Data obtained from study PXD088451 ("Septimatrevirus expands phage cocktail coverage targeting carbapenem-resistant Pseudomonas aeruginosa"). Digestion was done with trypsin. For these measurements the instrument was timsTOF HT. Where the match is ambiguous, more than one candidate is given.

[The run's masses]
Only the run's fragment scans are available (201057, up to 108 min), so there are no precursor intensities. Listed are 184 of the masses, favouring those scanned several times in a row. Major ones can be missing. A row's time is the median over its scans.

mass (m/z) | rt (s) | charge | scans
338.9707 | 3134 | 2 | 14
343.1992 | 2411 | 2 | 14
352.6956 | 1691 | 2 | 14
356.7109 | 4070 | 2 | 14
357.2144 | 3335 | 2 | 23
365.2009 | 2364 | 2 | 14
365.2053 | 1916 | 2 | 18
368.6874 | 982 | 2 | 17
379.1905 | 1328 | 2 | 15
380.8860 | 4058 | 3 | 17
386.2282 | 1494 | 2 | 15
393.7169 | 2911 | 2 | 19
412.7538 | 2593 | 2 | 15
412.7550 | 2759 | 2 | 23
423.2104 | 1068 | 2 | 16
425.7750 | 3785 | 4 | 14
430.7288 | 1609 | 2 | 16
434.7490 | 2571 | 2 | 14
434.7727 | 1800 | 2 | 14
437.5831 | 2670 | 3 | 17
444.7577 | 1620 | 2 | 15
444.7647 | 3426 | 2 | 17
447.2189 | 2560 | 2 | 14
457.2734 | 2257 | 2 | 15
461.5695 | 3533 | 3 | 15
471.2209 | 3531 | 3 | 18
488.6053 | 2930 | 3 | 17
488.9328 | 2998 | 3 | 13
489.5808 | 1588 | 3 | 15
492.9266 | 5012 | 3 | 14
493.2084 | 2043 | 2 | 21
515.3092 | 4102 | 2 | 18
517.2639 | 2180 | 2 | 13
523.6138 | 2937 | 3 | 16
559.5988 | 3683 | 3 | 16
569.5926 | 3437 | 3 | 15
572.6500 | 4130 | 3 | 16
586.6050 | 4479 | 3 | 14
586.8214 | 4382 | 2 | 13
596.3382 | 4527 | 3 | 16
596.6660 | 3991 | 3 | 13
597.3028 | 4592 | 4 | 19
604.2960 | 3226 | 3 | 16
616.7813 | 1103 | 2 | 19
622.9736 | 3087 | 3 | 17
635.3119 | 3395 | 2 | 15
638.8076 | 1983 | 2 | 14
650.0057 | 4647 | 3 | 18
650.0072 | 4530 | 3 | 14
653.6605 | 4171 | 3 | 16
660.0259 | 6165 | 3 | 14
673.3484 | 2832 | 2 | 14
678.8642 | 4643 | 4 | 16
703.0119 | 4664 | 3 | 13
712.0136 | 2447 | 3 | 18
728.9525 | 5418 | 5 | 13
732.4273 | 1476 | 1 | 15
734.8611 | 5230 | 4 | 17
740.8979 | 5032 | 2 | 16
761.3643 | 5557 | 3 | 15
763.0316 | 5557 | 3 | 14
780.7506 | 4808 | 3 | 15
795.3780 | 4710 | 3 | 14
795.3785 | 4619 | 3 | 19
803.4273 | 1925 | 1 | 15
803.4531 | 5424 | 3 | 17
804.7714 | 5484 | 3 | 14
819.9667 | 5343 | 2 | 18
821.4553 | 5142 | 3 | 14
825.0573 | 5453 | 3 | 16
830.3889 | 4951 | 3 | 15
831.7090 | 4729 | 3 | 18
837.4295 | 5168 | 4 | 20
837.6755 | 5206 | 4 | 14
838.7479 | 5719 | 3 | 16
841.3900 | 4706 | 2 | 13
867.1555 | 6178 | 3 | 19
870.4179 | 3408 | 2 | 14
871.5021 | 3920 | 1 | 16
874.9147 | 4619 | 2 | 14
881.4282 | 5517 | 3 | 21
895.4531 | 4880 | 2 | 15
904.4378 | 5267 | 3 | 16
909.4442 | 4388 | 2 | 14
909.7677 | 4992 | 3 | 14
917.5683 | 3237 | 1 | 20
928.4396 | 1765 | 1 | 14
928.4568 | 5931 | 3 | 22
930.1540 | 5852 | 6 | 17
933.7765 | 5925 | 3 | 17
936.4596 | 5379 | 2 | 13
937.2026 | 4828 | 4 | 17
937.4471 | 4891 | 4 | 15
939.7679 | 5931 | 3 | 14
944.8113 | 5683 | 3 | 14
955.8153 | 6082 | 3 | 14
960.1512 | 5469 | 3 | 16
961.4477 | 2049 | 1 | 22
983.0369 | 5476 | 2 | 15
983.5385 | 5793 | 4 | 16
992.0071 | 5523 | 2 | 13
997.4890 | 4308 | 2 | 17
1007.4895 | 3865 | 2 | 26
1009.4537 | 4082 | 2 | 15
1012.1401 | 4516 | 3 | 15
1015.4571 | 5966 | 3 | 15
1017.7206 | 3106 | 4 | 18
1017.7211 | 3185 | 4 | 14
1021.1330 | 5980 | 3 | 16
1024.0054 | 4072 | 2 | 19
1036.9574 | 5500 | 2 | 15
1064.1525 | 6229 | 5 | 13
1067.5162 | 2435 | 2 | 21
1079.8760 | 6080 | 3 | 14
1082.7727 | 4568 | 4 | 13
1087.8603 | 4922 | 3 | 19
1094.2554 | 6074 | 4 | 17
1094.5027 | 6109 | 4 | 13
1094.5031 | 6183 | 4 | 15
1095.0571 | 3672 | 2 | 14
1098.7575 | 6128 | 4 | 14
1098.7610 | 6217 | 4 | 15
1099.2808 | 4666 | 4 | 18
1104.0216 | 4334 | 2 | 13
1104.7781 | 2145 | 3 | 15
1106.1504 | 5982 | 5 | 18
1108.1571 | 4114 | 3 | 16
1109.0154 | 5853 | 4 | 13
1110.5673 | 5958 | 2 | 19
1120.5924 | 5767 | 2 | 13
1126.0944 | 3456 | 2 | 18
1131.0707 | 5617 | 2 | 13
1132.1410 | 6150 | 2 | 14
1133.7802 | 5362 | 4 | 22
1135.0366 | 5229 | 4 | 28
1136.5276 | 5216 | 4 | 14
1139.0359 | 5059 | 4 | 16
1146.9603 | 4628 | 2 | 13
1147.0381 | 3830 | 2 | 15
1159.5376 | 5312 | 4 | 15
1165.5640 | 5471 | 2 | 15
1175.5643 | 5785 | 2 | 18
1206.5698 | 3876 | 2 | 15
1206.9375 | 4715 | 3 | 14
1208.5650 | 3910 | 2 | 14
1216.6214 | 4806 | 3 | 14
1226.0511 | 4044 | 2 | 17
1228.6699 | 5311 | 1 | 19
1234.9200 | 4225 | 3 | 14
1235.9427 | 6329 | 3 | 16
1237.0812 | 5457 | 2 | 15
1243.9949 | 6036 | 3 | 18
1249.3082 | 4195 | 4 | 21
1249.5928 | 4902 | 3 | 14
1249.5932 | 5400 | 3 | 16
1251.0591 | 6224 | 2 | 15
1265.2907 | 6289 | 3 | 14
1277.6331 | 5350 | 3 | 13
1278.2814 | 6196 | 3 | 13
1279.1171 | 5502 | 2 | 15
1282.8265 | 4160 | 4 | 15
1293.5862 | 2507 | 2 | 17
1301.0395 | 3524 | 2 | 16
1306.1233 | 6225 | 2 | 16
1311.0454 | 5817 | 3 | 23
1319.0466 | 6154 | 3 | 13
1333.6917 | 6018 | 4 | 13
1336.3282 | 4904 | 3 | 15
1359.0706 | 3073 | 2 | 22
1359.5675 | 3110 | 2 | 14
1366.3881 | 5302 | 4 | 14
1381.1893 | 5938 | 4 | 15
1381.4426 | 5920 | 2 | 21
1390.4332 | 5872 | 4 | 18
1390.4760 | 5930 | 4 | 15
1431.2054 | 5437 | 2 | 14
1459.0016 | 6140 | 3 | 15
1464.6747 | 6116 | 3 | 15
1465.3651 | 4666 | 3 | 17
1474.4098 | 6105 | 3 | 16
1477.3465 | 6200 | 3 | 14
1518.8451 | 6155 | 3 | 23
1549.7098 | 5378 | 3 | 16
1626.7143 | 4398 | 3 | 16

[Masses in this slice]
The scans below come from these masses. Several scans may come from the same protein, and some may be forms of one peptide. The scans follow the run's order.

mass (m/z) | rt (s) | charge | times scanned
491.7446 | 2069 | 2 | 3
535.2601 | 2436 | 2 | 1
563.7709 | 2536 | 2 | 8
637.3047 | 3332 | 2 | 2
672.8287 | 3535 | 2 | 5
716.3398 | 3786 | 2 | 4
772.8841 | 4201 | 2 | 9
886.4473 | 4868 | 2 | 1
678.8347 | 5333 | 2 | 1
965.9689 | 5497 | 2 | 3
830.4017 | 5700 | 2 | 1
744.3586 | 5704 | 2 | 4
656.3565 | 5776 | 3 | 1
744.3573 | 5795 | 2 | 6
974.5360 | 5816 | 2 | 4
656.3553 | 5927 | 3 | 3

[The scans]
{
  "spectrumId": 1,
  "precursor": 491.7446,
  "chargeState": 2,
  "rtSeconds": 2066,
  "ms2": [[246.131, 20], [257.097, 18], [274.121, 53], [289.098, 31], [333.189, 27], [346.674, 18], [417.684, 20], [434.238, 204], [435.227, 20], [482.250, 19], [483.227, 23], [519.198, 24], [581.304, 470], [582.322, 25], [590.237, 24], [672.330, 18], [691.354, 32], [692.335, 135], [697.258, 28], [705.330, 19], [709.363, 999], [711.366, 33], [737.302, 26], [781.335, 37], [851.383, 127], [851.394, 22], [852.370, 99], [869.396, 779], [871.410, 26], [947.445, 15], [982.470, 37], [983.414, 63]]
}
Proposed sequence: IC(cam)QFTASR [confident]
Protein: Tail fiber protein (A0A6M4B9N9, Pseudomonas phage Epa15)
Identified fragments: 333.189 = y3 +ASR, 434.238 = y4 +T, 581.304 = y5 +F, 709.363 = y6 +Q, 869.396 = y7 +C(cam), 274.121 = b2 +IC(cam), 691.354 = y6-H2O, 692.335 = y6-NH3, 346.674 = y6-NH3²⁺, 851.383 = y7-H2O, 852.370 = y7-NH3, 246.131 = a2, 483.227 = parent-NH3²⁺, 289.098 = int C(cam)Q

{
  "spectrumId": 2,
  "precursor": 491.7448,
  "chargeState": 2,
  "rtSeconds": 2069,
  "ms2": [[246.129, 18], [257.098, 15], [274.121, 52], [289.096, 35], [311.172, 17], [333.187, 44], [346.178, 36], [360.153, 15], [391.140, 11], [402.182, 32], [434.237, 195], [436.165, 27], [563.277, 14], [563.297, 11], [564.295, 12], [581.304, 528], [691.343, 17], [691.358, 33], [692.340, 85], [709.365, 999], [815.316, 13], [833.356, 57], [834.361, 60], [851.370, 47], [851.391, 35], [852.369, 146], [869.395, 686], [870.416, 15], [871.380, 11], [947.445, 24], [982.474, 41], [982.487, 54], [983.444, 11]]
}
The same precursor as scan 1 and at about the same time. Shared peaks include scan 1's b2, y3, y4, y5, y6 and y7.
Proposed sequence: IC(cam)QFTASR [confident]
Protein: Tail fiber protein (A0A6M4B9N9, Pseudomonas phage Epa15)
Identified fragments: 333.187 = y3 +ASR, 434.237 = y4 +T, 581.304 = y5 +F, 709.365 = y6 +Q, 869.395 = y7 +C(cam), 274.121 = b2 +IC(cam), 402.182 = b3 +Q, 563.297 = y5-H2O, 691.358 = y6-H2O, 692.340 = y6-NH3, 346.178 = y6-H2O²⁺, 851.391 = y7-H2O, 852.369 = y7-NH3, 246.129 = a2, 982.474 = parent, 289.096 = int C(cam)Q, 436.165 = int C(cam)QF

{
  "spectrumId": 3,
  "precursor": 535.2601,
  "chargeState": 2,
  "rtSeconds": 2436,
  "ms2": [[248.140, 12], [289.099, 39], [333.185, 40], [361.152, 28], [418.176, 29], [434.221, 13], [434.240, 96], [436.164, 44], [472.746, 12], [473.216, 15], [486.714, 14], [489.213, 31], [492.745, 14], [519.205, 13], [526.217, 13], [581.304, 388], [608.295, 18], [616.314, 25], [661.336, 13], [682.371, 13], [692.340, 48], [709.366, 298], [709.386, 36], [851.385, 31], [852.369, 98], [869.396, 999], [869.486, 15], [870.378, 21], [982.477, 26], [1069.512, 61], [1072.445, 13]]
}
Relative to scan 2, this peptide measures about 87.03 Da heavier. Shared peaks include that scan's y3, y4, y5, y6 and y7. Shifted by that mass: that scan's b2 to 361.152 (b3 here), b3 to 489.213 (b4 here).
Proposed sequence: SIC(cam)QFTASR [confident]
Protein: Tail fiber protein (A0A6M4B9N9, Pseudomonas phage Epa15)
Identified fragments: 333.185 = y3 +ASR, 434.240 = y4 +T, 581.304 = y5 +F, 709.366 = y6 +Q, 869.396 = y7 +C(cam), 982.477 = y8 +I, 361.152 = b3 +SIC(cam), 489.213 = b4 +Q, 692.340 = y6-NH3, 851.385 = y7-H2O, 852.369 = y7-NH3, 1069.512 = parent, 289.099 = int C(cam)Q, 436.164 = int C(cam)QF

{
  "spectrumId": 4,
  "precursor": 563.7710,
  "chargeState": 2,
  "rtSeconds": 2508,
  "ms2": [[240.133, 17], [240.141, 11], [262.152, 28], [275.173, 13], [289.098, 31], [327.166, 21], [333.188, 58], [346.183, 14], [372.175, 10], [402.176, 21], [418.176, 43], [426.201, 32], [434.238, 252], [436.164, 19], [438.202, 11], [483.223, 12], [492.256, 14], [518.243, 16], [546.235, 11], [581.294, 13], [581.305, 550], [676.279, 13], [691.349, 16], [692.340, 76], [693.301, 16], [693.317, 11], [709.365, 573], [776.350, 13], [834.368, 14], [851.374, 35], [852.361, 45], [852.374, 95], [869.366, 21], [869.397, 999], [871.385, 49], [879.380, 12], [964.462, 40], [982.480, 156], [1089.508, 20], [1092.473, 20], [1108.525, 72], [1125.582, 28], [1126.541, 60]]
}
Compared with scan 3, the neutral mass is about 57.02 Da heavier. Recurring here: scan 3's y3, y4, y5, y6, y7 and y8. Moved by the same mass: that scan's b3 to 418.176 (b4 here), b4 to 546.235 (b5 here).
Proposed sequence: GSIC(cam)QFTASR [confident]
Protein: Tail fiber protein (A0A6M4B9N9, Pseudomonas phage Epa15)
Identified fragments: 262.152 = y2 +SR, 333.188 = y3 +A, 434.238 = y4 +T, 581.305 = y5 +F, 709.365 = y6 +Q, 869.397 = y7 +C(cam), 982.480 = y8 +I, 418.176 = b4, 546.235 = b5 +Q, 693.301 = b6 +F, 691.349 = y6-H2O, 692.340 = y6-NH3, 346.183 = y6-H2O²⁺, 852.361 = y7-NH3, 426.201 = y7-H2O²⁺, 964.462 = y8-H2O, 240.133 = b3-H2O, 676.279 = b6-NH3, 518.243 = a5, 1126.541 = parent, 289.098 = int C(cam)Q, 436.164 = int C(cam)QF

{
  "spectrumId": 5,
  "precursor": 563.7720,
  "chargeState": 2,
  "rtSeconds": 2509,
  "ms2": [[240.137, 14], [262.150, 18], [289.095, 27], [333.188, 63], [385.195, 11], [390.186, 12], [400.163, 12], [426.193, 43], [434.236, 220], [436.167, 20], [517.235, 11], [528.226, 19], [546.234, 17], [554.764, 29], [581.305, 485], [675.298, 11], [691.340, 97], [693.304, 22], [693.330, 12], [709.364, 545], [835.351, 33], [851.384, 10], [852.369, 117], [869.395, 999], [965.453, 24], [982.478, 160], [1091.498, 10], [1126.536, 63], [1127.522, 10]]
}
Same precursor as scan 4 and at about the same time. Recurring here: that scan's b6, y2, y3, y4, y5, y6, y7 and y8.
Proposed sequence: GSIC(cam)QFTASR [confident]
Protein: Tail fiber protein (A0A6M4B9N9, Pseudomonas phage Epa15)
Identified fragments: 262.150 = y2 +SR, 333.188 = y3 +A, 434.236 = y4 +T, 581.305 = y5 +F, 709.364 = y6 +Q, 869.395 = y7 +C(cam), 982.478 = y8 +I, 546.234 = b5, 693.304 = b6 +F, 851.384 = y7-H2O, 852.369 = y7-NH3, 426.193 = y7-H2O²⁺, 965.453 = y8-NH3, 240.137 = b3-H2O, 400.163 = b4-H2O, 528.226 = b5-H2O, 675.298 = b6-H2O, 554.764 = parent-H2O²⁺, 1126.536 = parent, 289.095 = int C(cam)Q, 436.167 = int C(cam)QF

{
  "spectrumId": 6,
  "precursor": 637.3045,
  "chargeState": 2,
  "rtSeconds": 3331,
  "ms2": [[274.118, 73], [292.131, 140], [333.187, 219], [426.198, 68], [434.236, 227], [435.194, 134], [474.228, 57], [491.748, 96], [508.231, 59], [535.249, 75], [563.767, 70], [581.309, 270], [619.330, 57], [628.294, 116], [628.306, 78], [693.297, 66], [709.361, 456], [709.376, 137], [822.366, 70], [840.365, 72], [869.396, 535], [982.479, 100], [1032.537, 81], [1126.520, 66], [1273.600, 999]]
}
Relative to scan 5, this peptide measures about 147.06 Da heavier. Shared peaks include that scan's y3, y4, y5, y6, y7 and y8. Shifted by that mass: that scan's b5 to 693.297 (b6 here), b6 to 840.365 (b7 here).
Proposed sequence: FGSIC(cam)QFTASR [confident]
Protein: Tail fiber protein (A0A6M4B9N9, Pseudomonas phage Epa15)
Identified fragments: 333.187 = y3 +ASR, 434.236 = y4 +T, 581.309 = y5 +F, 709.361 = y6 +Q, 869.396 = y7 +C(cam), 435.194 = y7²⁺, 982.479 = y8 +I, 491.748 = y8²⁺, 535.249 = y9²⁺ +S, 1126.520 = y10 +G, 563.767 = y10²⁺, 292.131 = b3 +FGS, 693.297 = b6 +IC(cam)Q, 840.365 = b7 +F, 426.198 = y7-H2O²⁺, 274.118 = b3-H2O, 822.366 = b7-H2O, 628.294 = parent-H2O²⁺, 1273.600 = parent

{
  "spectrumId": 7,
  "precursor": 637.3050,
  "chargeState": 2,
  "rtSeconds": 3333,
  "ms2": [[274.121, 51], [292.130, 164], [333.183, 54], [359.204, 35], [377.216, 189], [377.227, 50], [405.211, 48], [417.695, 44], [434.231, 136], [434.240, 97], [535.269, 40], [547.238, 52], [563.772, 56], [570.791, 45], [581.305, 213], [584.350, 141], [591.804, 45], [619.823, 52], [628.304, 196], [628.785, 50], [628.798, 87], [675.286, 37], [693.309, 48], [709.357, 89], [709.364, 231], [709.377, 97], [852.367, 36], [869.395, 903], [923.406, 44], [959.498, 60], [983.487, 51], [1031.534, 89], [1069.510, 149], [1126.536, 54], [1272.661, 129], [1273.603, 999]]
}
The same precursor as scan 6 and at about the same time. The peaks in common include scan 6's b3, b6, y4, y5, y6, y7, y10 and y10²⁺.
Proposed sequence: FGSIC(cam)QFTASR [confident]
Protein: Tail fiber protein (A0A6M4B9N9, Pseudomonas phage Epa15)
Identified fragments: 434.240 = y4, 581.305 = y5 +F, 709.364 = y6 +Q, 869.395 = y7 +C(cam), 1069.510 = y9 +SI, 1126.536 = y10 +G, 563.772 = y10²⁺, 292.130 = b3 +FGS, 405.211 = b4 +I, 693.309 = b6 +C(cam)Q, 852.367 = y7-NH3, 274.121 = b3-H2O, 547.238 = b5-H2O, 675.286 = b6-H2O, 923.406 = b8-H2O, 377.216 = a4, 628.304 = parent-H2O²⁺, 628.785 = parent-NH3²⁺, 1273.603 = parent

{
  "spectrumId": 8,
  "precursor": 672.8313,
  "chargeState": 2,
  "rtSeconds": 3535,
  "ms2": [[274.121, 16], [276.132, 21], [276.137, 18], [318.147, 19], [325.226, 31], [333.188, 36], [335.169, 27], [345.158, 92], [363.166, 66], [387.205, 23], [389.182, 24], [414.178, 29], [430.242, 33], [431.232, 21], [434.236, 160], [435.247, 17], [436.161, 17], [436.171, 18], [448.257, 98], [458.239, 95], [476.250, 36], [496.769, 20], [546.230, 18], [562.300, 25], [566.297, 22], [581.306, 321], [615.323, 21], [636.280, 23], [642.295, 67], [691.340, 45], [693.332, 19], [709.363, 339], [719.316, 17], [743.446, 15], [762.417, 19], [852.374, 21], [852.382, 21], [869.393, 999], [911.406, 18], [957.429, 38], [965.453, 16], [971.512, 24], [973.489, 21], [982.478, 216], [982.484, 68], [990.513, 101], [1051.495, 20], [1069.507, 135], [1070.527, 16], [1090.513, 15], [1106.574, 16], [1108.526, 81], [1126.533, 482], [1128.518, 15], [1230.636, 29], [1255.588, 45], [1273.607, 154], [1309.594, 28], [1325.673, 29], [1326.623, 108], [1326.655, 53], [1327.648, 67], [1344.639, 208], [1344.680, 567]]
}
Against scan 7, the neutral mass is about 71.05 Da heavier. Shared peaks include scan 7's y4, y5, y6, y7, y9 and y10.
Proposed sequence: AFGSIC(cam)QFTASR [fairly confident]
Protein: Tail fiber protein (A0A6M4B9N9, Pseudomonas phage Epa15)
Identified fragments: 333.188 = y3 +ASR, 434.236 = y4 +T, 581.306 = y5 +F, 709.363 = y6 +Q, 869.393 = y7 +C(cam), 982.478 = y8 +I, 1069.507 = y9 +S, 1126.533 = y10 +G, 1273.607 = y11 +F, 276.137 = b3 +AFG, 363.166 = b4 +S, 476.250 = b5 +I, 636.280 = b6 +C(cam), 911.406 = b8 +QF, 852.374 = y7-NH3, 965.453 = y8-NH3, 1051.495 = y9-H2O, 1108.526 = y10-H2O, 1255.588 = y11-H2O, 345.158 = b4-H2O, 458.239 = b5-H2O, 335.169 = a4, 448.257 = a5, 1344.639 = parent, 274.121 = int IC(cam), 276.132 = int QF, 436.161 = int C(cam)QF

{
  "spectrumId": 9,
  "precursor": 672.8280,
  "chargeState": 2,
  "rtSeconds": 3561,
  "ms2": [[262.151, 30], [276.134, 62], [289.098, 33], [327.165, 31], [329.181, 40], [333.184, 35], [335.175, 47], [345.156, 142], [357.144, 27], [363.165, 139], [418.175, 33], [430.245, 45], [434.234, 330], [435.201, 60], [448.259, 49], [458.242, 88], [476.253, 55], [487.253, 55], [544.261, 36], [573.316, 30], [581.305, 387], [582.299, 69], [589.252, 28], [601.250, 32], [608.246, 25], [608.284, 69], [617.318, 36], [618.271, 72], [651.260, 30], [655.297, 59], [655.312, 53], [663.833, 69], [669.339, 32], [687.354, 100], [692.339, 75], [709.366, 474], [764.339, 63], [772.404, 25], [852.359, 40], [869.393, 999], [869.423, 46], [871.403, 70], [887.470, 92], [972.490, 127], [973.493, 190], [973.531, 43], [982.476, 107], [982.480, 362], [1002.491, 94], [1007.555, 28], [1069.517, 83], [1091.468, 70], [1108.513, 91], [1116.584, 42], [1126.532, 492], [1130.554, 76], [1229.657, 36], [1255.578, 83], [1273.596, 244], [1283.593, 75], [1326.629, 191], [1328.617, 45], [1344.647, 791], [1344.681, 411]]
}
Same precursor as scan 8 and at about the same time. The peaks in common include scan 8's y4, y5, y6, y7, y8, y9, y10 and y11.
Proposed sequence: AFGSIC(cam)QFTASR [confident]
Protein: Tail fiber protein (A0A6M4B9N9, Pseudomonas phage Epa15)
Identified fragments: 262.151 = y2 +SR, 333.184 = y3 +A, 434.234 = y4 +T, 581.305 = y5 +F, 709.366 = y6 +Q, 869.393 = y7 +C(cam), 435.201 = y7²⁺, 982.476 = y8 +I, 1069.517 = y9 +S, 1126.532 = y10 +G, 1273.596 = y11 +F, 276.134 = b3 +AFG, 363.165 = b4 +S, 476.253 = b5 +I, 764.339 = b7 +C(cam)Q, 692.339 = y6-NH3, 852.359 = y7-NH3, 1108.513 = y10-H2O, 1255.578 = y11-H2O, 345.156 = b4-H2O, 458.242 = b5-H2O, 618.271 = b6-H2O, 289.098 = int C(cam)Q, 418.175 = int GSIC(cam)

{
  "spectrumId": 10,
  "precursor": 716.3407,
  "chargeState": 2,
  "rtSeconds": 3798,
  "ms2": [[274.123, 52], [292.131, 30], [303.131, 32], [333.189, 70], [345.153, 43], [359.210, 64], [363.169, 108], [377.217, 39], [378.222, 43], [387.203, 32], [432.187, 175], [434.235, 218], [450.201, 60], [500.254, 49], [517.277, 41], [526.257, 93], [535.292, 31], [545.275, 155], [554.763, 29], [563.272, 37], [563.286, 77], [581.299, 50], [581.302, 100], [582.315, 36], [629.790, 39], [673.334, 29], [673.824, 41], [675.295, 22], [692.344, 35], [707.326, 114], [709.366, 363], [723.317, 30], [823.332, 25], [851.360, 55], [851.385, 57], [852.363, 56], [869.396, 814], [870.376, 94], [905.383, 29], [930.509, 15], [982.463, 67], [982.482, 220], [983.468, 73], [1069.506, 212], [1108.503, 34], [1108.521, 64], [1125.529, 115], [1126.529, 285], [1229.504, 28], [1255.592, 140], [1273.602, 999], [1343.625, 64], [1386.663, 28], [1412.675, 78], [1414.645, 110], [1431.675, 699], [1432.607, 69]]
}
Against scan 8, the neutral mass is about 87.02 Da heavier. The peaks in common include that scan's y4, y5, y6, y7, y8, y9, y10 and y11.
Proposed sequence: SAFGSIC(cam)QFTASR [confident]
Protein: Tail fiber protein (A0A6M4B9N9, Pseudomonas phage Epa15)
Identified fragments: 333.189 = y3 +ASR, 434.235 = y4 +T, 581.302 = y5 +F, 709.366 = y6 +Q, 869.396 = y7 +C(cam), 982.482 = y8 +I, 1069.506 = y9 +S, 1126.529 = y10 +G, 1273.602 = y11 +F, 363.169 = b4, 450.201 = b5 +S, 563.286 = b6 +I, 723.317 = b7 +C(cam), 692.344 = y6-NH3, 851.385 = y7-H2O, 852.363 = y7-NH3, 526.257 = y9-H2O²⁺, 1108.521 = y10-H2O, 554.763 = y10-H2O²⁺, 1255.592 = y11-H2O, 345.153 = b4-H2O, 432.187 = b5-H2O, 545.275 = b6-H2O, 535.292 = a6, 707.326 = parent-H2O²⁺, 1431.675 = parent, 274.123 = int IC(cam), 292.131 = int FGS

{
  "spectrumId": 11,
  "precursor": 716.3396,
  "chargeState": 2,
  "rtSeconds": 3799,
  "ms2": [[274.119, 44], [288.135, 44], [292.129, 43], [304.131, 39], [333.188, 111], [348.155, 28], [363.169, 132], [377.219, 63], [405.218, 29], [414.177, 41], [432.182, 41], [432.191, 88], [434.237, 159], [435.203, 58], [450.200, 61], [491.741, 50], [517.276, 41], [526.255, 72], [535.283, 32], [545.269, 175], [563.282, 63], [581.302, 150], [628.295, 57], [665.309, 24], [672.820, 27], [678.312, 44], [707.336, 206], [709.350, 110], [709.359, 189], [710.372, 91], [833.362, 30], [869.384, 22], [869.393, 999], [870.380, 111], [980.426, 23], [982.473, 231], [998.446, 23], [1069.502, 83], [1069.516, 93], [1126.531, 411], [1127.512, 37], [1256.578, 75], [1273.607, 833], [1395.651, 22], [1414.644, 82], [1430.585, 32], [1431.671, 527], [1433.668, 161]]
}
Same precursor as scan 10 and at about the same time. Recurring here: that scan's y4, y5, y6, y7, y8, y9, y10 and y11.
Proposed sequence: SAFGSIC(cam)QFTASR [confident]
Protein: Tail fiber protein (A0A6M4B9N9, Pseudomonas phage Epa15)
Identified fragments: 333.188 = y3 +ASR, 434.237 = y4 +T, 581.302 = y5 +F, 709.359 = y6 +Q, 869.393 = y7 +C(cam), 435.203 = y7²⁺, 982.473 = y8 +I, 491.741 = y8²⁺, 1069.516 = y9 +S, 1126.531 = y10 +G, 1273.607 = y11 +F, 672.820 = y12²⁺ +A, 363.169 = b4, 450.200 = b5 +S, 563.282 = b6 +I, 998.446 = b9 +C(cam)QF, 526.255 = y9-H2O²⁺, 1256.578 = y11-NH3, 628.295 = y11-H2O²⁺, 288.135 = b3-H2O, 432.191 = b5-H2O, 545.269 = b6-H2O, 833.362 = b8-H2O, 980.426 = b9-H2O, 535.283 = a6, 707.336 = parent-H2O²⁺, 1431.671 = parent, 274.119 = int FGS-H2O, 292.129 = int FGS

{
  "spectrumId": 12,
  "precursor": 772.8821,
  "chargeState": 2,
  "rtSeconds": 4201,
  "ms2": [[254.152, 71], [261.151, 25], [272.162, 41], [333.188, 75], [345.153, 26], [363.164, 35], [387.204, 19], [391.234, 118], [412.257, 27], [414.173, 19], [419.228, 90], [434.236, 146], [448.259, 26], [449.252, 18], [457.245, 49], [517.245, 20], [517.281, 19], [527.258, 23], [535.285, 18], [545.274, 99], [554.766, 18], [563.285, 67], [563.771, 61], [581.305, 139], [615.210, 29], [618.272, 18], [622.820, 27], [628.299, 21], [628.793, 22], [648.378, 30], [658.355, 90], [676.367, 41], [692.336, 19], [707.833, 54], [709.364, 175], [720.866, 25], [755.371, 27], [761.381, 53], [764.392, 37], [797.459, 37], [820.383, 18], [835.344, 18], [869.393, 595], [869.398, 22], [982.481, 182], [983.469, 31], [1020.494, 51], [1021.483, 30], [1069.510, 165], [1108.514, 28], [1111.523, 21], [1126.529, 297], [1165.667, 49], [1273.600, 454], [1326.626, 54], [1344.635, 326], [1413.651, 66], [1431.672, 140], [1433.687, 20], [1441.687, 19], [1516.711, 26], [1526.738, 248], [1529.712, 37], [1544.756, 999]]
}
Compared with scan 10, this peptide measures about 113.08 Da heavier. Recurring here: that scan's y4, y5, y6, y7, y8, y9, y10 and y11. Moved by the same mass: that scan's b5 to 563.285 (b6 here), b6 to 676.367 (b7 here).
Proposed sequence: ISAFGSIC(cam)QFTASR [confident]
Protein: Tail fiber protein (A0A6M4B9N9, Pseudomonas phage Epa15)
Identified fragments: 333.188 = y3 +ASR, 434.236 = y4 +T, 581.305 = y5 +F, 709.364 = y6 +Q, 869.393 = y7 +C(cam), 982.481 = y8 +I, 1069.510 = y9 +S, 1126.529 = y10 +G, 563.771 = y10²⁺, 1273.600 = y11 +F, 1344.635 = y12 +A, 1431.672 = y13 +S, 272.162 = b3 +ISA, 419.228 = b4 +F, 563.285 = b6 +GS, 676.367 = b7 +I, 1111.523 = b10 +C(cam)QF, 692.336 = y6-NH3, 1108.514 = y10-H2O, 554.766 = y10-H2O²⁺, 628.299 = y11-H2O²⁺, 628.793 = y11-NH3²⁺, 1326.626 = y12-H2O, 1413.651 = y13-H2O, 254.152 = b3-H2O, 545.274 = b6-H2O, 658.355 = b7-H2O, 391.234 = a4, 535.285 = a6, 1544.756 = parent, 363.164 = int SAFG

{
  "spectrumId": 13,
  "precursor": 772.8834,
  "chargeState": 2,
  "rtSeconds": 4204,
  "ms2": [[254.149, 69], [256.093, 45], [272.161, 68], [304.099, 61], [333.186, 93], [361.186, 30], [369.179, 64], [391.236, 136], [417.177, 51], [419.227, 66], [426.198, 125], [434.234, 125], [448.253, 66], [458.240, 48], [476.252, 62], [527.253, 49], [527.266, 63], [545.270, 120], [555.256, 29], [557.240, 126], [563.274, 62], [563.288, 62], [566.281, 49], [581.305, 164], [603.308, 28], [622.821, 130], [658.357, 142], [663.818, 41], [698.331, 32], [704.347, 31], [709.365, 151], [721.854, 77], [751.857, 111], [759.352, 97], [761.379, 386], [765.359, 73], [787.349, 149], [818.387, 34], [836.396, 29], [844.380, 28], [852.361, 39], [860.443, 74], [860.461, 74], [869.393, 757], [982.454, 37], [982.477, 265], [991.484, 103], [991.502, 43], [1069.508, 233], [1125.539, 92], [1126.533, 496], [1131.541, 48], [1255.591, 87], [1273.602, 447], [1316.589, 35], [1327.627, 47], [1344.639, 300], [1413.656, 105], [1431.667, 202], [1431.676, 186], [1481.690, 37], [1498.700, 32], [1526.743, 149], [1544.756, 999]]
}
The same precursor as scan 12 and at about the same time. The peaks in common include that scan's y6, y7, y8, y9, y10, y11, y12 and y13.
Proposed sequence: ISAFGSIC(cam)QFTASR [confident]
Protein: Tail fiber protein (A0A6M4B9N9, Pseudomonas phage Epa15)
Identified fragments: 333.186 = y3 +ASR, 434.234 = y4 +T, 581.305 = y5 +F, 709.365 = y6 +Q, 869.393 = y7 +C(cam), 982.477 = y8 +I, 1069.508 = y9 +S, 1126.533 = y10 +G, 1273.602 = y11 +F, 1344.639 = y12 +A, 1431.667 = y13 +S, 272.161 = b3 +ISA, 419.227 = b4 +F, 476.252 = b5 +G, 563.288 = b6 +S, 836.396 = b8 +IC(cam), 852.361 = y7-NH3, 426.198 = y7-H2O²⁺, 555.256 = y10-NH3²⁺, 1255.591 = y11-H2O, 1327.627 = y12-NH3, 663.818 = y12-H2O²⁺, 1413.656 = y13-H2O, 254.149 = b3-H2O, 458.240 = b5-H2O, 545.270 = b6-H2O, 658.357 = b7-H2O, 818.387 = b8-H2O, 391.236 = a4, 448.253 = a5, 1544.756 = parent

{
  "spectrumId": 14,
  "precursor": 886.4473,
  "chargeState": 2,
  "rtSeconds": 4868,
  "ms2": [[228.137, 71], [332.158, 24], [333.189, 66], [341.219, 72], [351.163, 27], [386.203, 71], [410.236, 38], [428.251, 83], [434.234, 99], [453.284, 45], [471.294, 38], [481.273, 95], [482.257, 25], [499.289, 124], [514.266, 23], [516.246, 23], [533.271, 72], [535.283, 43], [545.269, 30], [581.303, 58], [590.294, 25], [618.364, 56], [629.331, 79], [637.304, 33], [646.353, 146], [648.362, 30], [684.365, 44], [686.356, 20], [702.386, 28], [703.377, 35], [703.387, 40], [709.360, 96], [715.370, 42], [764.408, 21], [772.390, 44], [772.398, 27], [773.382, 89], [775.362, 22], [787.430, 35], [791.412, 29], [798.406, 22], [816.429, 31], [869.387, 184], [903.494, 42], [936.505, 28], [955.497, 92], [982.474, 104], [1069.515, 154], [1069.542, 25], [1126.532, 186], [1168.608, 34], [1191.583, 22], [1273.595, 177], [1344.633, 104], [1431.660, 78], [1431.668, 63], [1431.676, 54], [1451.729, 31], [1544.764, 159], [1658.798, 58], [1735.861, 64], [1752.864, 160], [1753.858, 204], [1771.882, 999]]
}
Compared with scan 13, the neutral mass is about 227.13 Da heavier. The peaks in common include that scan's y6, y7, y8, y9, y10, y11, y12 and y13. Shifted by that mass: scan 13's b3 to 499.289 (b5 here), b4 to 646.353 (b6 here), b5 to 703.377 (b7 here).
Proposed sequence: INISAFGSIC(cam)QFTASR [confident]
Protein: Tail fiber protein (A0A6M4B9N9, Pseudomonas phage Epa15)
Identified fragments: 333.189 = y3 +ASR, 434.234 = y4 +T, 581.303 = y5 +F, 709.360 = y6 +Q, 869.387 = y7 +C(cam), 982.474 = y8 +I, 1069.515 = y9 +S, 1126.532 = y10 +G, 1273.595 = y11 +F, 637.304 = y11²⁺, 1344.633 = y12 +A, 1431.668 = y13 +S, 1544.764 = y14 +I, 1658.798 = y15 +N, 228.137 = b2 +IN, 341.219 = b3 +I, 428.251 = b4 +S, 499.289 = b5 +A, 646.353 = b6 +F, 703.377 = b7 +G, 903.494 = b9 +SI, 1191.583 = b11 +C(cam)Q, 410.236 = b4-H2O, 481.273 = b5-H2O, 482.257 = b5-NH3, 629.331 = b6-NH3, 686.356 = b7-NH3, 772.398 = b8-H2O, 773.382 = b8-NH3, 471.294 = a5, 618.364 = a6, 1771.882 = parent, 386.203 = int NISA

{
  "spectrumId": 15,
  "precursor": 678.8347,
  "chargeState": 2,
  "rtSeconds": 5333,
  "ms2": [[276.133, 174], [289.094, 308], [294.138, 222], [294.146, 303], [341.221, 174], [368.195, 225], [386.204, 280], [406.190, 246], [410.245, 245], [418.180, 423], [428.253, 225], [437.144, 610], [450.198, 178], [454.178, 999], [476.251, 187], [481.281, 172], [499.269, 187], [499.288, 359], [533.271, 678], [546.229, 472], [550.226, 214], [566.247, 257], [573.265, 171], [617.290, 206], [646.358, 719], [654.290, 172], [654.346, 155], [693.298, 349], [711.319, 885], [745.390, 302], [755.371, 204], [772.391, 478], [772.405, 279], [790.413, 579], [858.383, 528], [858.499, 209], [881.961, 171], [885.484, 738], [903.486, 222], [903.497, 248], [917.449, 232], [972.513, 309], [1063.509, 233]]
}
Against scan 14, the neutral mass is about 415.23 Da lighter. Recurring here: scan 14's b3, b4, b5, b6 and b9. Moved by the same mass: scan 14's y9 to 654.290 (y5 here), y10 to 711.319 (y6 here), y11 to 858.383 (y7 here).
Proposed sequence: INISAFGSIC(cam)QF [confident]
Protein: Tail fiber protein (A0A6M4B9N9, Pseudomonas phage Epa15)
Identified fragments: 294.146 = y2 +QF, 454.178 = y3 +C(cam), 654.290 = y5 +SI, 711.319 = y6 +G, 858.383 = y7 +F, 341.221 = b3 +INI, 428.253 = b4 +S, 499.288 = b5 +A, 646.358 = b6 +F, 790.413 = b8 +GS, 903.497 = b9 +I, 276.133 = y2-H2O, 437.144 = y3-NH3, 693.298 = y6-H2O, 410.245 = b4-H2O, 481.281 = b5-H2O, 772.405 = b8-H2O, 885.484 = b9-H2O, 386.204 = int NISA, 418.180 = int GSIC(cam)

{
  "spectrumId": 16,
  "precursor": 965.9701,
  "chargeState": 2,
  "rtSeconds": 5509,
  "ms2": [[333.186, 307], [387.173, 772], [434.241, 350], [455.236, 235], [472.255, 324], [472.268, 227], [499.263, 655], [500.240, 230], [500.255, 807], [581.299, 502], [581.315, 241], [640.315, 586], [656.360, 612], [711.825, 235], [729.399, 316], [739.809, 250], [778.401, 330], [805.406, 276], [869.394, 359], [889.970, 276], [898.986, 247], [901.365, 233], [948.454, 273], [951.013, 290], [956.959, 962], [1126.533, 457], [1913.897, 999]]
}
Proposed sequence: (fo)-MINISAFGSIC(cam)QFTASR [tentative]
Protein: Tail fiber protein (A0A6M4B9N9, Pseudomonas phage Epa15), if the peptide is right
Identified fragments: 333.186 = y3 +ASR, 434.241 = y4 +T, 581.299 = y5 +F, 869.394 = y7 +C(cam)Q, 1126.533 = y10 +GSI, 387.173 = b3 +(fo)-MIN, 500.255 = b4 +I, 805.406 = b7 +SAF, 640.315 = b6-H2O, 956.959 = parent-H2O²⁺

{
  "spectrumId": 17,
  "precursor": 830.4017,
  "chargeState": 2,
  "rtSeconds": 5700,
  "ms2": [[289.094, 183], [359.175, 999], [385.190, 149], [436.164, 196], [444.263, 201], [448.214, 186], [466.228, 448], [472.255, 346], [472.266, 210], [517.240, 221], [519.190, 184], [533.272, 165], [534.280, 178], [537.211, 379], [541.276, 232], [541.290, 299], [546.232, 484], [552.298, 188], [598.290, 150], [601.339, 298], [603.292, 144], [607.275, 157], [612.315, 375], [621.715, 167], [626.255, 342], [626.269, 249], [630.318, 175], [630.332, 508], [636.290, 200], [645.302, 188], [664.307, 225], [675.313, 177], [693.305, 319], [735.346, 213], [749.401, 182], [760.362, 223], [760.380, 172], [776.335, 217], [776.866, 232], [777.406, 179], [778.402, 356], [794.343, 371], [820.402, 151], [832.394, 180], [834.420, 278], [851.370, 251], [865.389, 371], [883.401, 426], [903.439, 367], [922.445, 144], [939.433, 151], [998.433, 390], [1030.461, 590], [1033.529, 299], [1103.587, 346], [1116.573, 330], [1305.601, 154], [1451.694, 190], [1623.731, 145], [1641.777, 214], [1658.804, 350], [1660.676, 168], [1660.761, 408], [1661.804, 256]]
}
Proposed sequence: MINISAFGSIC(cam)QFTA [confident]
Protein: Tail fiber protein (A0A6M4B9N9, Pseudomonas phage Epa15)
Identified fragments: 466.228 = y4, 626.255 = y5 +C(cam), 883.401 = y8 +GSI, 1030.461 = y9 +F, 359.175 = b3 +MIN, 472.255 = b4 +I, 630.332 = b6 +SA, 777.406 = b7 +F, 834.420 = b8 +G, 448.214 = y4-H2O, 865.389 = y8-H2O, 541.276 = b5-H2O, 612.315 = b6-H2O, 760.362 = b7-NH3, 903.439 = b9-H2O, 1305.601 = b12-NH3, 1451.694 = b13-H2O, 444.263 = a4, 749.401 = a7, 436.164 = int C(cam)QF, 537.211 = int C(cam)QFT

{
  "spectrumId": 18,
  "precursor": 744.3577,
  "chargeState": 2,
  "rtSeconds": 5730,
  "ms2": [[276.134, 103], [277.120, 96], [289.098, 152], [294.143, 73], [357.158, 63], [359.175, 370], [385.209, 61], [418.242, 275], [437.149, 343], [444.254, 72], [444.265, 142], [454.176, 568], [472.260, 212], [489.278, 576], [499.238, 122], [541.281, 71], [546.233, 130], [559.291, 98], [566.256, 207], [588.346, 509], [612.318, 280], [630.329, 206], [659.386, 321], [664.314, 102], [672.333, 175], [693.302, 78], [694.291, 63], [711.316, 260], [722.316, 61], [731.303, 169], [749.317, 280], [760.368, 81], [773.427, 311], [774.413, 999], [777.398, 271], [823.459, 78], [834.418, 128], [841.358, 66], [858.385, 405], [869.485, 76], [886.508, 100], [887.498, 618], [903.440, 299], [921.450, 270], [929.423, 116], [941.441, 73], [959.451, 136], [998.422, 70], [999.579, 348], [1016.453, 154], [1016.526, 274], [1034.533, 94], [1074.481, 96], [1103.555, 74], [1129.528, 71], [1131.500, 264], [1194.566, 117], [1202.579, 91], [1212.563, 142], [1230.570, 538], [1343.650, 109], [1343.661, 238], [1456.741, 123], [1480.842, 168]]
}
Against scan 15, the neutral mass is about 131.05 Da heavier. The peaks in common include that scan's y2, y3, y6 and y7. Moved by the same mass: that scan's b3 to 472.260 (b4 here), b4 to 559.291 (b5 here), b5 to 630.329 (b6 here), b6 to 777.398 (b7 here), b8 to 921.450 (b9 here).
Proposed sequence: MINISAFGSIC(cam)QF [confident]
Protein: Tail fiber protein (A0A6M4B9N9, Pseudomonas phage Epa15)
Identified fragments: 294.143 = y2 +QF, 454.176 = y3 +C(cam), 711.316 = y6 +GSI, 858.385 = y7 +F, 929.423 = y8 +A, 1016.453 = y9 +S, 1129.528 = y10 +I, 359.175 = b3 +MIN, 472.260 = b4 +I, 559.291 = b5 +S, 630.329 = b6 +A, 777.398 = b7 +F, 834.418 = b8 +G, 921.450 = b9 +S, 1034.533 = b10 +I, 1194.566 = b11 +C(cam), 276.134 = y2-H2O, 277.120 = y2-NH3, 437.149 = y3-NH3, 693.302 = y6-H2O, 694.291 = y6-NH3, 841.358 = y7-NH3, 541.281 = b5-H2O, 612.318 = b6-H2O, 760.368 = b7-NH3, 903.440 = b9-H2O, 1016.526 = b10-H2O, 444.265 = a4

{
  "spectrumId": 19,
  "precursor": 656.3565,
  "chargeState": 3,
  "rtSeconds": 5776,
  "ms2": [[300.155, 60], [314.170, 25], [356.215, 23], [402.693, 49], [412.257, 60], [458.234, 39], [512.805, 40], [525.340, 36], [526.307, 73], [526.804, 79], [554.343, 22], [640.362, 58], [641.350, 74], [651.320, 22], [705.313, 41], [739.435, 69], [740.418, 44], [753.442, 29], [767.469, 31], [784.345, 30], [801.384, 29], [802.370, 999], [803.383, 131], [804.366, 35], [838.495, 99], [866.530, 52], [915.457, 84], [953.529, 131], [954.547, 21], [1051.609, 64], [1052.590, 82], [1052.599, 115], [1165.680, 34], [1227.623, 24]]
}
Proposed sequence: AN(deam)ILEVVVNVIPNTEGER [tentative] or ANILEVVVN(deam)VIPNTEGER [doubtful]
Protein: Tail fiber protein (A0A6M4B9N9, Pseudomonas phage Epa15)
Identified fragments under the best match: 705.313 = y6, 802.370 = y7 +P, 915.457 = y8 +I, 458.234 = y8²⁺, 1227.623 = y11 +VNV, 300.155 = b3 +AN(deam)I, 641.350 = b6 +LEV, 740.418 = b7 +V, 953.529 = b9 +VN, 1052.599 = b10 +V, 1165.680 = b11 +I, 356.215 = int ILE, 412.257 = int VVVN

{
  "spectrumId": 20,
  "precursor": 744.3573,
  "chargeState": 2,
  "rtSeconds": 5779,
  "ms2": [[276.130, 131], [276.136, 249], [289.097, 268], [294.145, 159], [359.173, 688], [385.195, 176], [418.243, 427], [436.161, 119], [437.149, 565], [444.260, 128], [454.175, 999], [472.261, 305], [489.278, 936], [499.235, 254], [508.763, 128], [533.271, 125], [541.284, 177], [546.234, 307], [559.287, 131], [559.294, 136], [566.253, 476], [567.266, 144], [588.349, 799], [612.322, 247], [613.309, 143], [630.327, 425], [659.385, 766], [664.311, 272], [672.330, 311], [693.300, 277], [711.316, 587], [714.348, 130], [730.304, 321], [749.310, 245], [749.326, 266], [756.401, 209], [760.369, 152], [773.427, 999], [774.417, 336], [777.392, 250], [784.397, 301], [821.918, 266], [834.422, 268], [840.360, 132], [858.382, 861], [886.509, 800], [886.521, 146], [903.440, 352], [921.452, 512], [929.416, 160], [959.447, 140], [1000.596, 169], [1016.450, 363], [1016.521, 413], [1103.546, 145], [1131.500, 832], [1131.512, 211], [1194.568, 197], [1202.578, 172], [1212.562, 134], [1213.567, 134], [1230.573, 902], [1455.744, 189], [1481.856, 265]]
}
The same precursor as scan 18. Recurring here: that scan's b9, b11, y2, y3, y6, y7, y8 and y9.
Proposed sequence: MINISAFGSIC(cam)QF [confident]
Protein: Tail fiber protein (A0A6M4B9N9, Pseudomonas phage Epa15)
Identified fragments: 294.145 = y2 +QF, 454.175 = y3 +C(cam), 567.266 = y4 +I, 711.316 = y6 +GS, 858.382 = y7 +F, 929.416 = y8 +A, 1016.450 = y9 +S, 359.173 = b3 +MIN, 472.261 = b4 +I, 559.294 = b5 +S, 630.327 = b6 +A, 777.392 = b7 +F, 834.422 = b8 +G, 921.452 = b9 +S, 1194.568 = b11 +IC(cam), 276.136 = y2-H2O, 437.149 = y3-NH3, 693.300 = y6-H2O, 840.360 = y7-H2O, 541.284 = b5-H2O, 612.322 = b6-H2O, 613.309 = b6-NH3, 760.369 = b7-NH3, 903.440 = b9-H2O, 1016.521 = b10-H2O

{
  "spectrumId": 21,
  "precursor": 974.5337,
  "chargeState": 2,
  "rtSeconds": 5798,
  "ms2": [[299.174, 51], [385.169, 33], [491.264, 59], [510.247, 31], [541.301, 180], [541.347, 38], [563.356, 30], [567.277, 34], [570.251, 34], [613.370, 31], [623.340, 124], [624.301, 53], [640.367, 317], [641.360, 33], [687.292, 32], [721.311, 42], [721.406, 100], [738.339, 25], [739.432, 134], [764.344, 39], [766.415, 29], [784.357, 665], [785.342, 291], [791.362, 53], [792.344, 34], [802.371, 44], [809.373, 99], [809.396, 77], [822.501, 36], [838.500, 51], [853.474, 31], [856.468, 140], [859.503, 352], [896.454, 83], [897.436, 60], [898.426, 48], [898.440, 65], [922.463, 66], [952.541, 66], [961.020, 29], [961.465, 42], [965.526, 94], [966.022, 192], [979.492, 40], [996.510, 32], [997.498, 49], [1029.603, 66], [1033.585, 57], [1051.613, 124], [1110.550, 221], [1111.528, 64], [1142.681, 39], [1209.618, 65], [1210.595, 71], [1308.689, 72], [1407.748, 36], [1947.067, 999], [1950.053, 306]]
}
Proposed sequence: ANILEVVVNVIPNT(-h2o)EGER [tentative] or ANILEVVVNVIPNTEGE(-h2o)R [doubtful] or ANILEVVVNVIPNTE(-h2o)GER [doubtful]
Protein: Tail fiber protein (A0A6M4B9N9, Pseudomonas phage Epa15)
Identified fragments under the best match: 784.357 = y7, 897.436 = y8 +I, 996.510 = y9 +V, 1110.550 = y10 +N, 1209.618 = y11 +V, 1308.689 = y12 +V, 1407.748 = y13 +V, 299.174 = b3 +ANI, 541.301 = b5 +LE, 640.367 = b6 +V, 739.432 = b7 +V, 838.500 = b8 +V, 952.541 = b9 +N, 1051.613 = b10 +V, 979.492 = y9-NH3, 623.340 = b6-NH3, 965.526 = parent-H2O²⁺, 966.022 = parent-NH3²⁺, 898.440 = y8 M+1

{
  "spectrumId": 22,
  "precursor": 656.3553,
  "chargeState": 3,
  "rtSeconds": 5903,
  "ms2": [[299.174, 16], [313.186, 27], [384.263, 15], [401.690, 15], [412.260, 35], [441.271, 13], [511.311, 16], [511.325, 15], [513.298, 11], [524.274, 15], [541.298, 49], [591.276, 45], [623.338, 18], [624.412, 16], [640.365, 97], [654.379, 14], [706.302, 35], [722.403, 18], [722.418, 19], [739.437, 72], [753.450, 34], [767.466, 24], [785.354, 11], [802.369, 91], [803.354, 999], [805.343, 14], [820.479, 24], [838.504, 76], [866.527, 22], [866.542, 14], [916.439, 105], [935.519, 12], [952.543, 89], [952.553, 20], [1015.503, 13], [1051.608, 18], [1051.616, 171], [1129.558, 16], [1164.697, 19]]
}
Proposed sequence: ANILEVVVNVIPN(deam)TEGER [confident]
Protein: Tail fiber protein (A0A6M4B9N9, Pseudomonas phage Epa15)
Identified fragments: 591.276 = y5, 706.302 = y6 +N(deam), 803.354 = y7 +P, 916.439 = y8 +I, 1015.503 = y9 +V, 1129.558 = y10 +N, 299.174 = b3 +ANI, 412.260 = b4 +L, 541.298 = b5 +E, 640.365 = b6 +V, 739.437 = b7 +V, 838.504 = b8 +V, 952.543 = b9 +N, 1051.616 = b10 +V, 1164.697 = b11 +I, 785.354 = y7-H2O, 524.274 = b5-NH3, 623.338 = b6-NH3, 722.403 = b7-NH3, 820.479 = b8-H2O, 935.519 = b9-NH3, 384.263 = a4, 313.186 = int VVN, 441.271 = int LEVV

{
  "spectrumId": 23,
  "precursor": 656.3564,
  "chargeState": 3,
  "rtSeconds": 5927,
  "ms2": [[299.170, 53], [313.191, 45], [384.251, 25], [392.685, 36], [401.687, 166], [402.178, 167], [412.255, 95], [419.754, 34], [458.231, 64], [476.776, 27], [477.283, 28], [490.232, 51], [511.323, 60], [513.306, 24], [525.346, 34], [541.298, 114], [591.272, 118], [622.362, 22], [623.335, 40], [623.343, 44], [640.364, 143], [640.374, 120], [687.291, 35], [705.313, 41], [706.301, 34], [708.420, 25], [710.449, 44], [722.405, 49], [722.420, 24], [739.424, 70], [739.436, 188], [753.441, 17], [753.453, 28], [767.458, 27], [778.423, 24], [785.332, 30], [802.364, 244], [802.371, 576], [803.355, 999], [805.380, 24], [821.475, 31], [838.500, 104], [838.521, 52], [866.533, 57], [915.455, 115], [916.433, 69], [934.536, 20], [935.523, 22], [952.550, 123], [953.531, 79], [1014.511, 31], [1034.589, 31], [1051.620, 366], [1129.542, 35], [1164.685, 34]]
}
Same precursor as scan 22 and at about the same time. Recurring here: scan 22's b9, b10, b11, y5, y6, y7, y8 and y10.
Proposed sequence: ANILEVVVNVIPN(deam)TEGER [leaning] or ANILEVVVNVIPNTEGER at M+1 [doubtful]
Protein: Tail fiber protein (A0A6M4B9N9, Pseudomonas phage Epa15)
Identified fragments under the best match: 490.232 = y4, 591.272 = y5 +T, 706.301 = y6 +N(deam), 803.355 = y7 +P, 402.178 = y7²⁺, 916.433 = y8 +I, 1129.542 = y10 +NV, 299.170 = b3 +ANI, 412.255 = b4 +L, 541.298 = b5 +E, 640.364 = b6 +V, 739.436 = b7 +V, 838.500 = b8 +V, 952.550 = b9 +N, 1051.620 = b10 +V, 1164.685 = b11 +I, 785.332 = y7-H2O, 622.362 = b6-H2O, 623.343 = b6-NH3, 722.405 = b7-NH3, 821.475 = b8-NH3, 934.536 = b9-H2O, 935.523 = b9-NH3, 1034.589 = b10-NH3, 513.306 = a5

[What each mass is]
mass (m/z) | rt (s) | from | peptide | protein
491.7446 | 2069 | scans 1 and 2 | IC(cam)QFTASR | Tail fiber protein (A0A6M4B9N9)
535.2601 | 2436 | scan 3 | SIC(cam)QFTASR | Tail fiber protein (A0A6M4B9N9)
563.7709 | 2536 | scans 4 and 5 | GSIC(cam)QFTASR | Tail fiber protein (A0A6M4B9N9)
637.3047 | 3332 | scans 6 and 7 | FGSIC(cam)QFTASR | Tail fiber protein (A0A6M4B9N9)
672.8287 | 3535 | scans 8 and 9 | AFGSIC(cam)QFTASR | Tail fiber protein (A0A6M4B9N9)
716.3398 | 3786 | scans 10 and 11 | SAFGSIC(cam)QFTASR | Tail fiber protein (A0A6M4B9N9)
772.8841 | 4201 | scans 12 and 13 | ISAFGSIC(cam)QFTASR | Tail fiber protein (A0A6M4B9N9)
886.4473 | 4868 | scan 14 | INISAFGSIC(cam)QFTASR | Tail fiber protein (A0A6M4B9N9)
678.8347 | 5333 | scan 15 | INISAFGSIC(cam)QF | Tail fiber protein (A0A6M4B9N9)
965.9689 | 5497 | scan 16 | (fo)-MINISAFGSIC(cam)QFTASR (only a guess) | Tail fiber protein (A0A6M4B9N9), if the peptide is right
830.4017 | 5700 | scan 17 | MINISAFGSIC(cam)QFTA | Tail fiber protein (A0A6M4B9N9)
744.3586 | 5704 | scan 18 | MINISAFGSIC(cam)QF | Tail fiber protein (A0A6M4B9N9)
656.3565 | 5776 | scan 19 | AN(deam)ILEVVVNVIPNTEGER (site uncertain) | Tail fiber protein (A0A6M4B9N9)
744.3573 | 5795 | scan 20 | MINISAFGSIC(cam)QF | Tail fiber protein (A0A6M4B9N9)
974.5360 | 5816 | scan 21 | ANILEVVVNVIPNT(-h2o)EGER (site uncertain) | Tail fiber protein (A0A6M4B9N9)
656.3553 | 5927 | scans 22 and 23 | ANILEVVVNVIPN(deam)TEGER | Tail fiber protein (A0A6M4B9N9)

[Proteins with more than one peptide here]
- Scans 1, 2, 3, 4, 5, 6, 7, 8, 9, 10, 11, 12, 13, 14, 15, 17, 18, 19, 20, 21, 22 and 23: 12 peptides of Tail fiber protein (A0A6M4B9N9, Pseudomonas phage Epa15). These scans cover residues 1-17 and 59-76 of its 150 residues. Scan 16 may belong here too.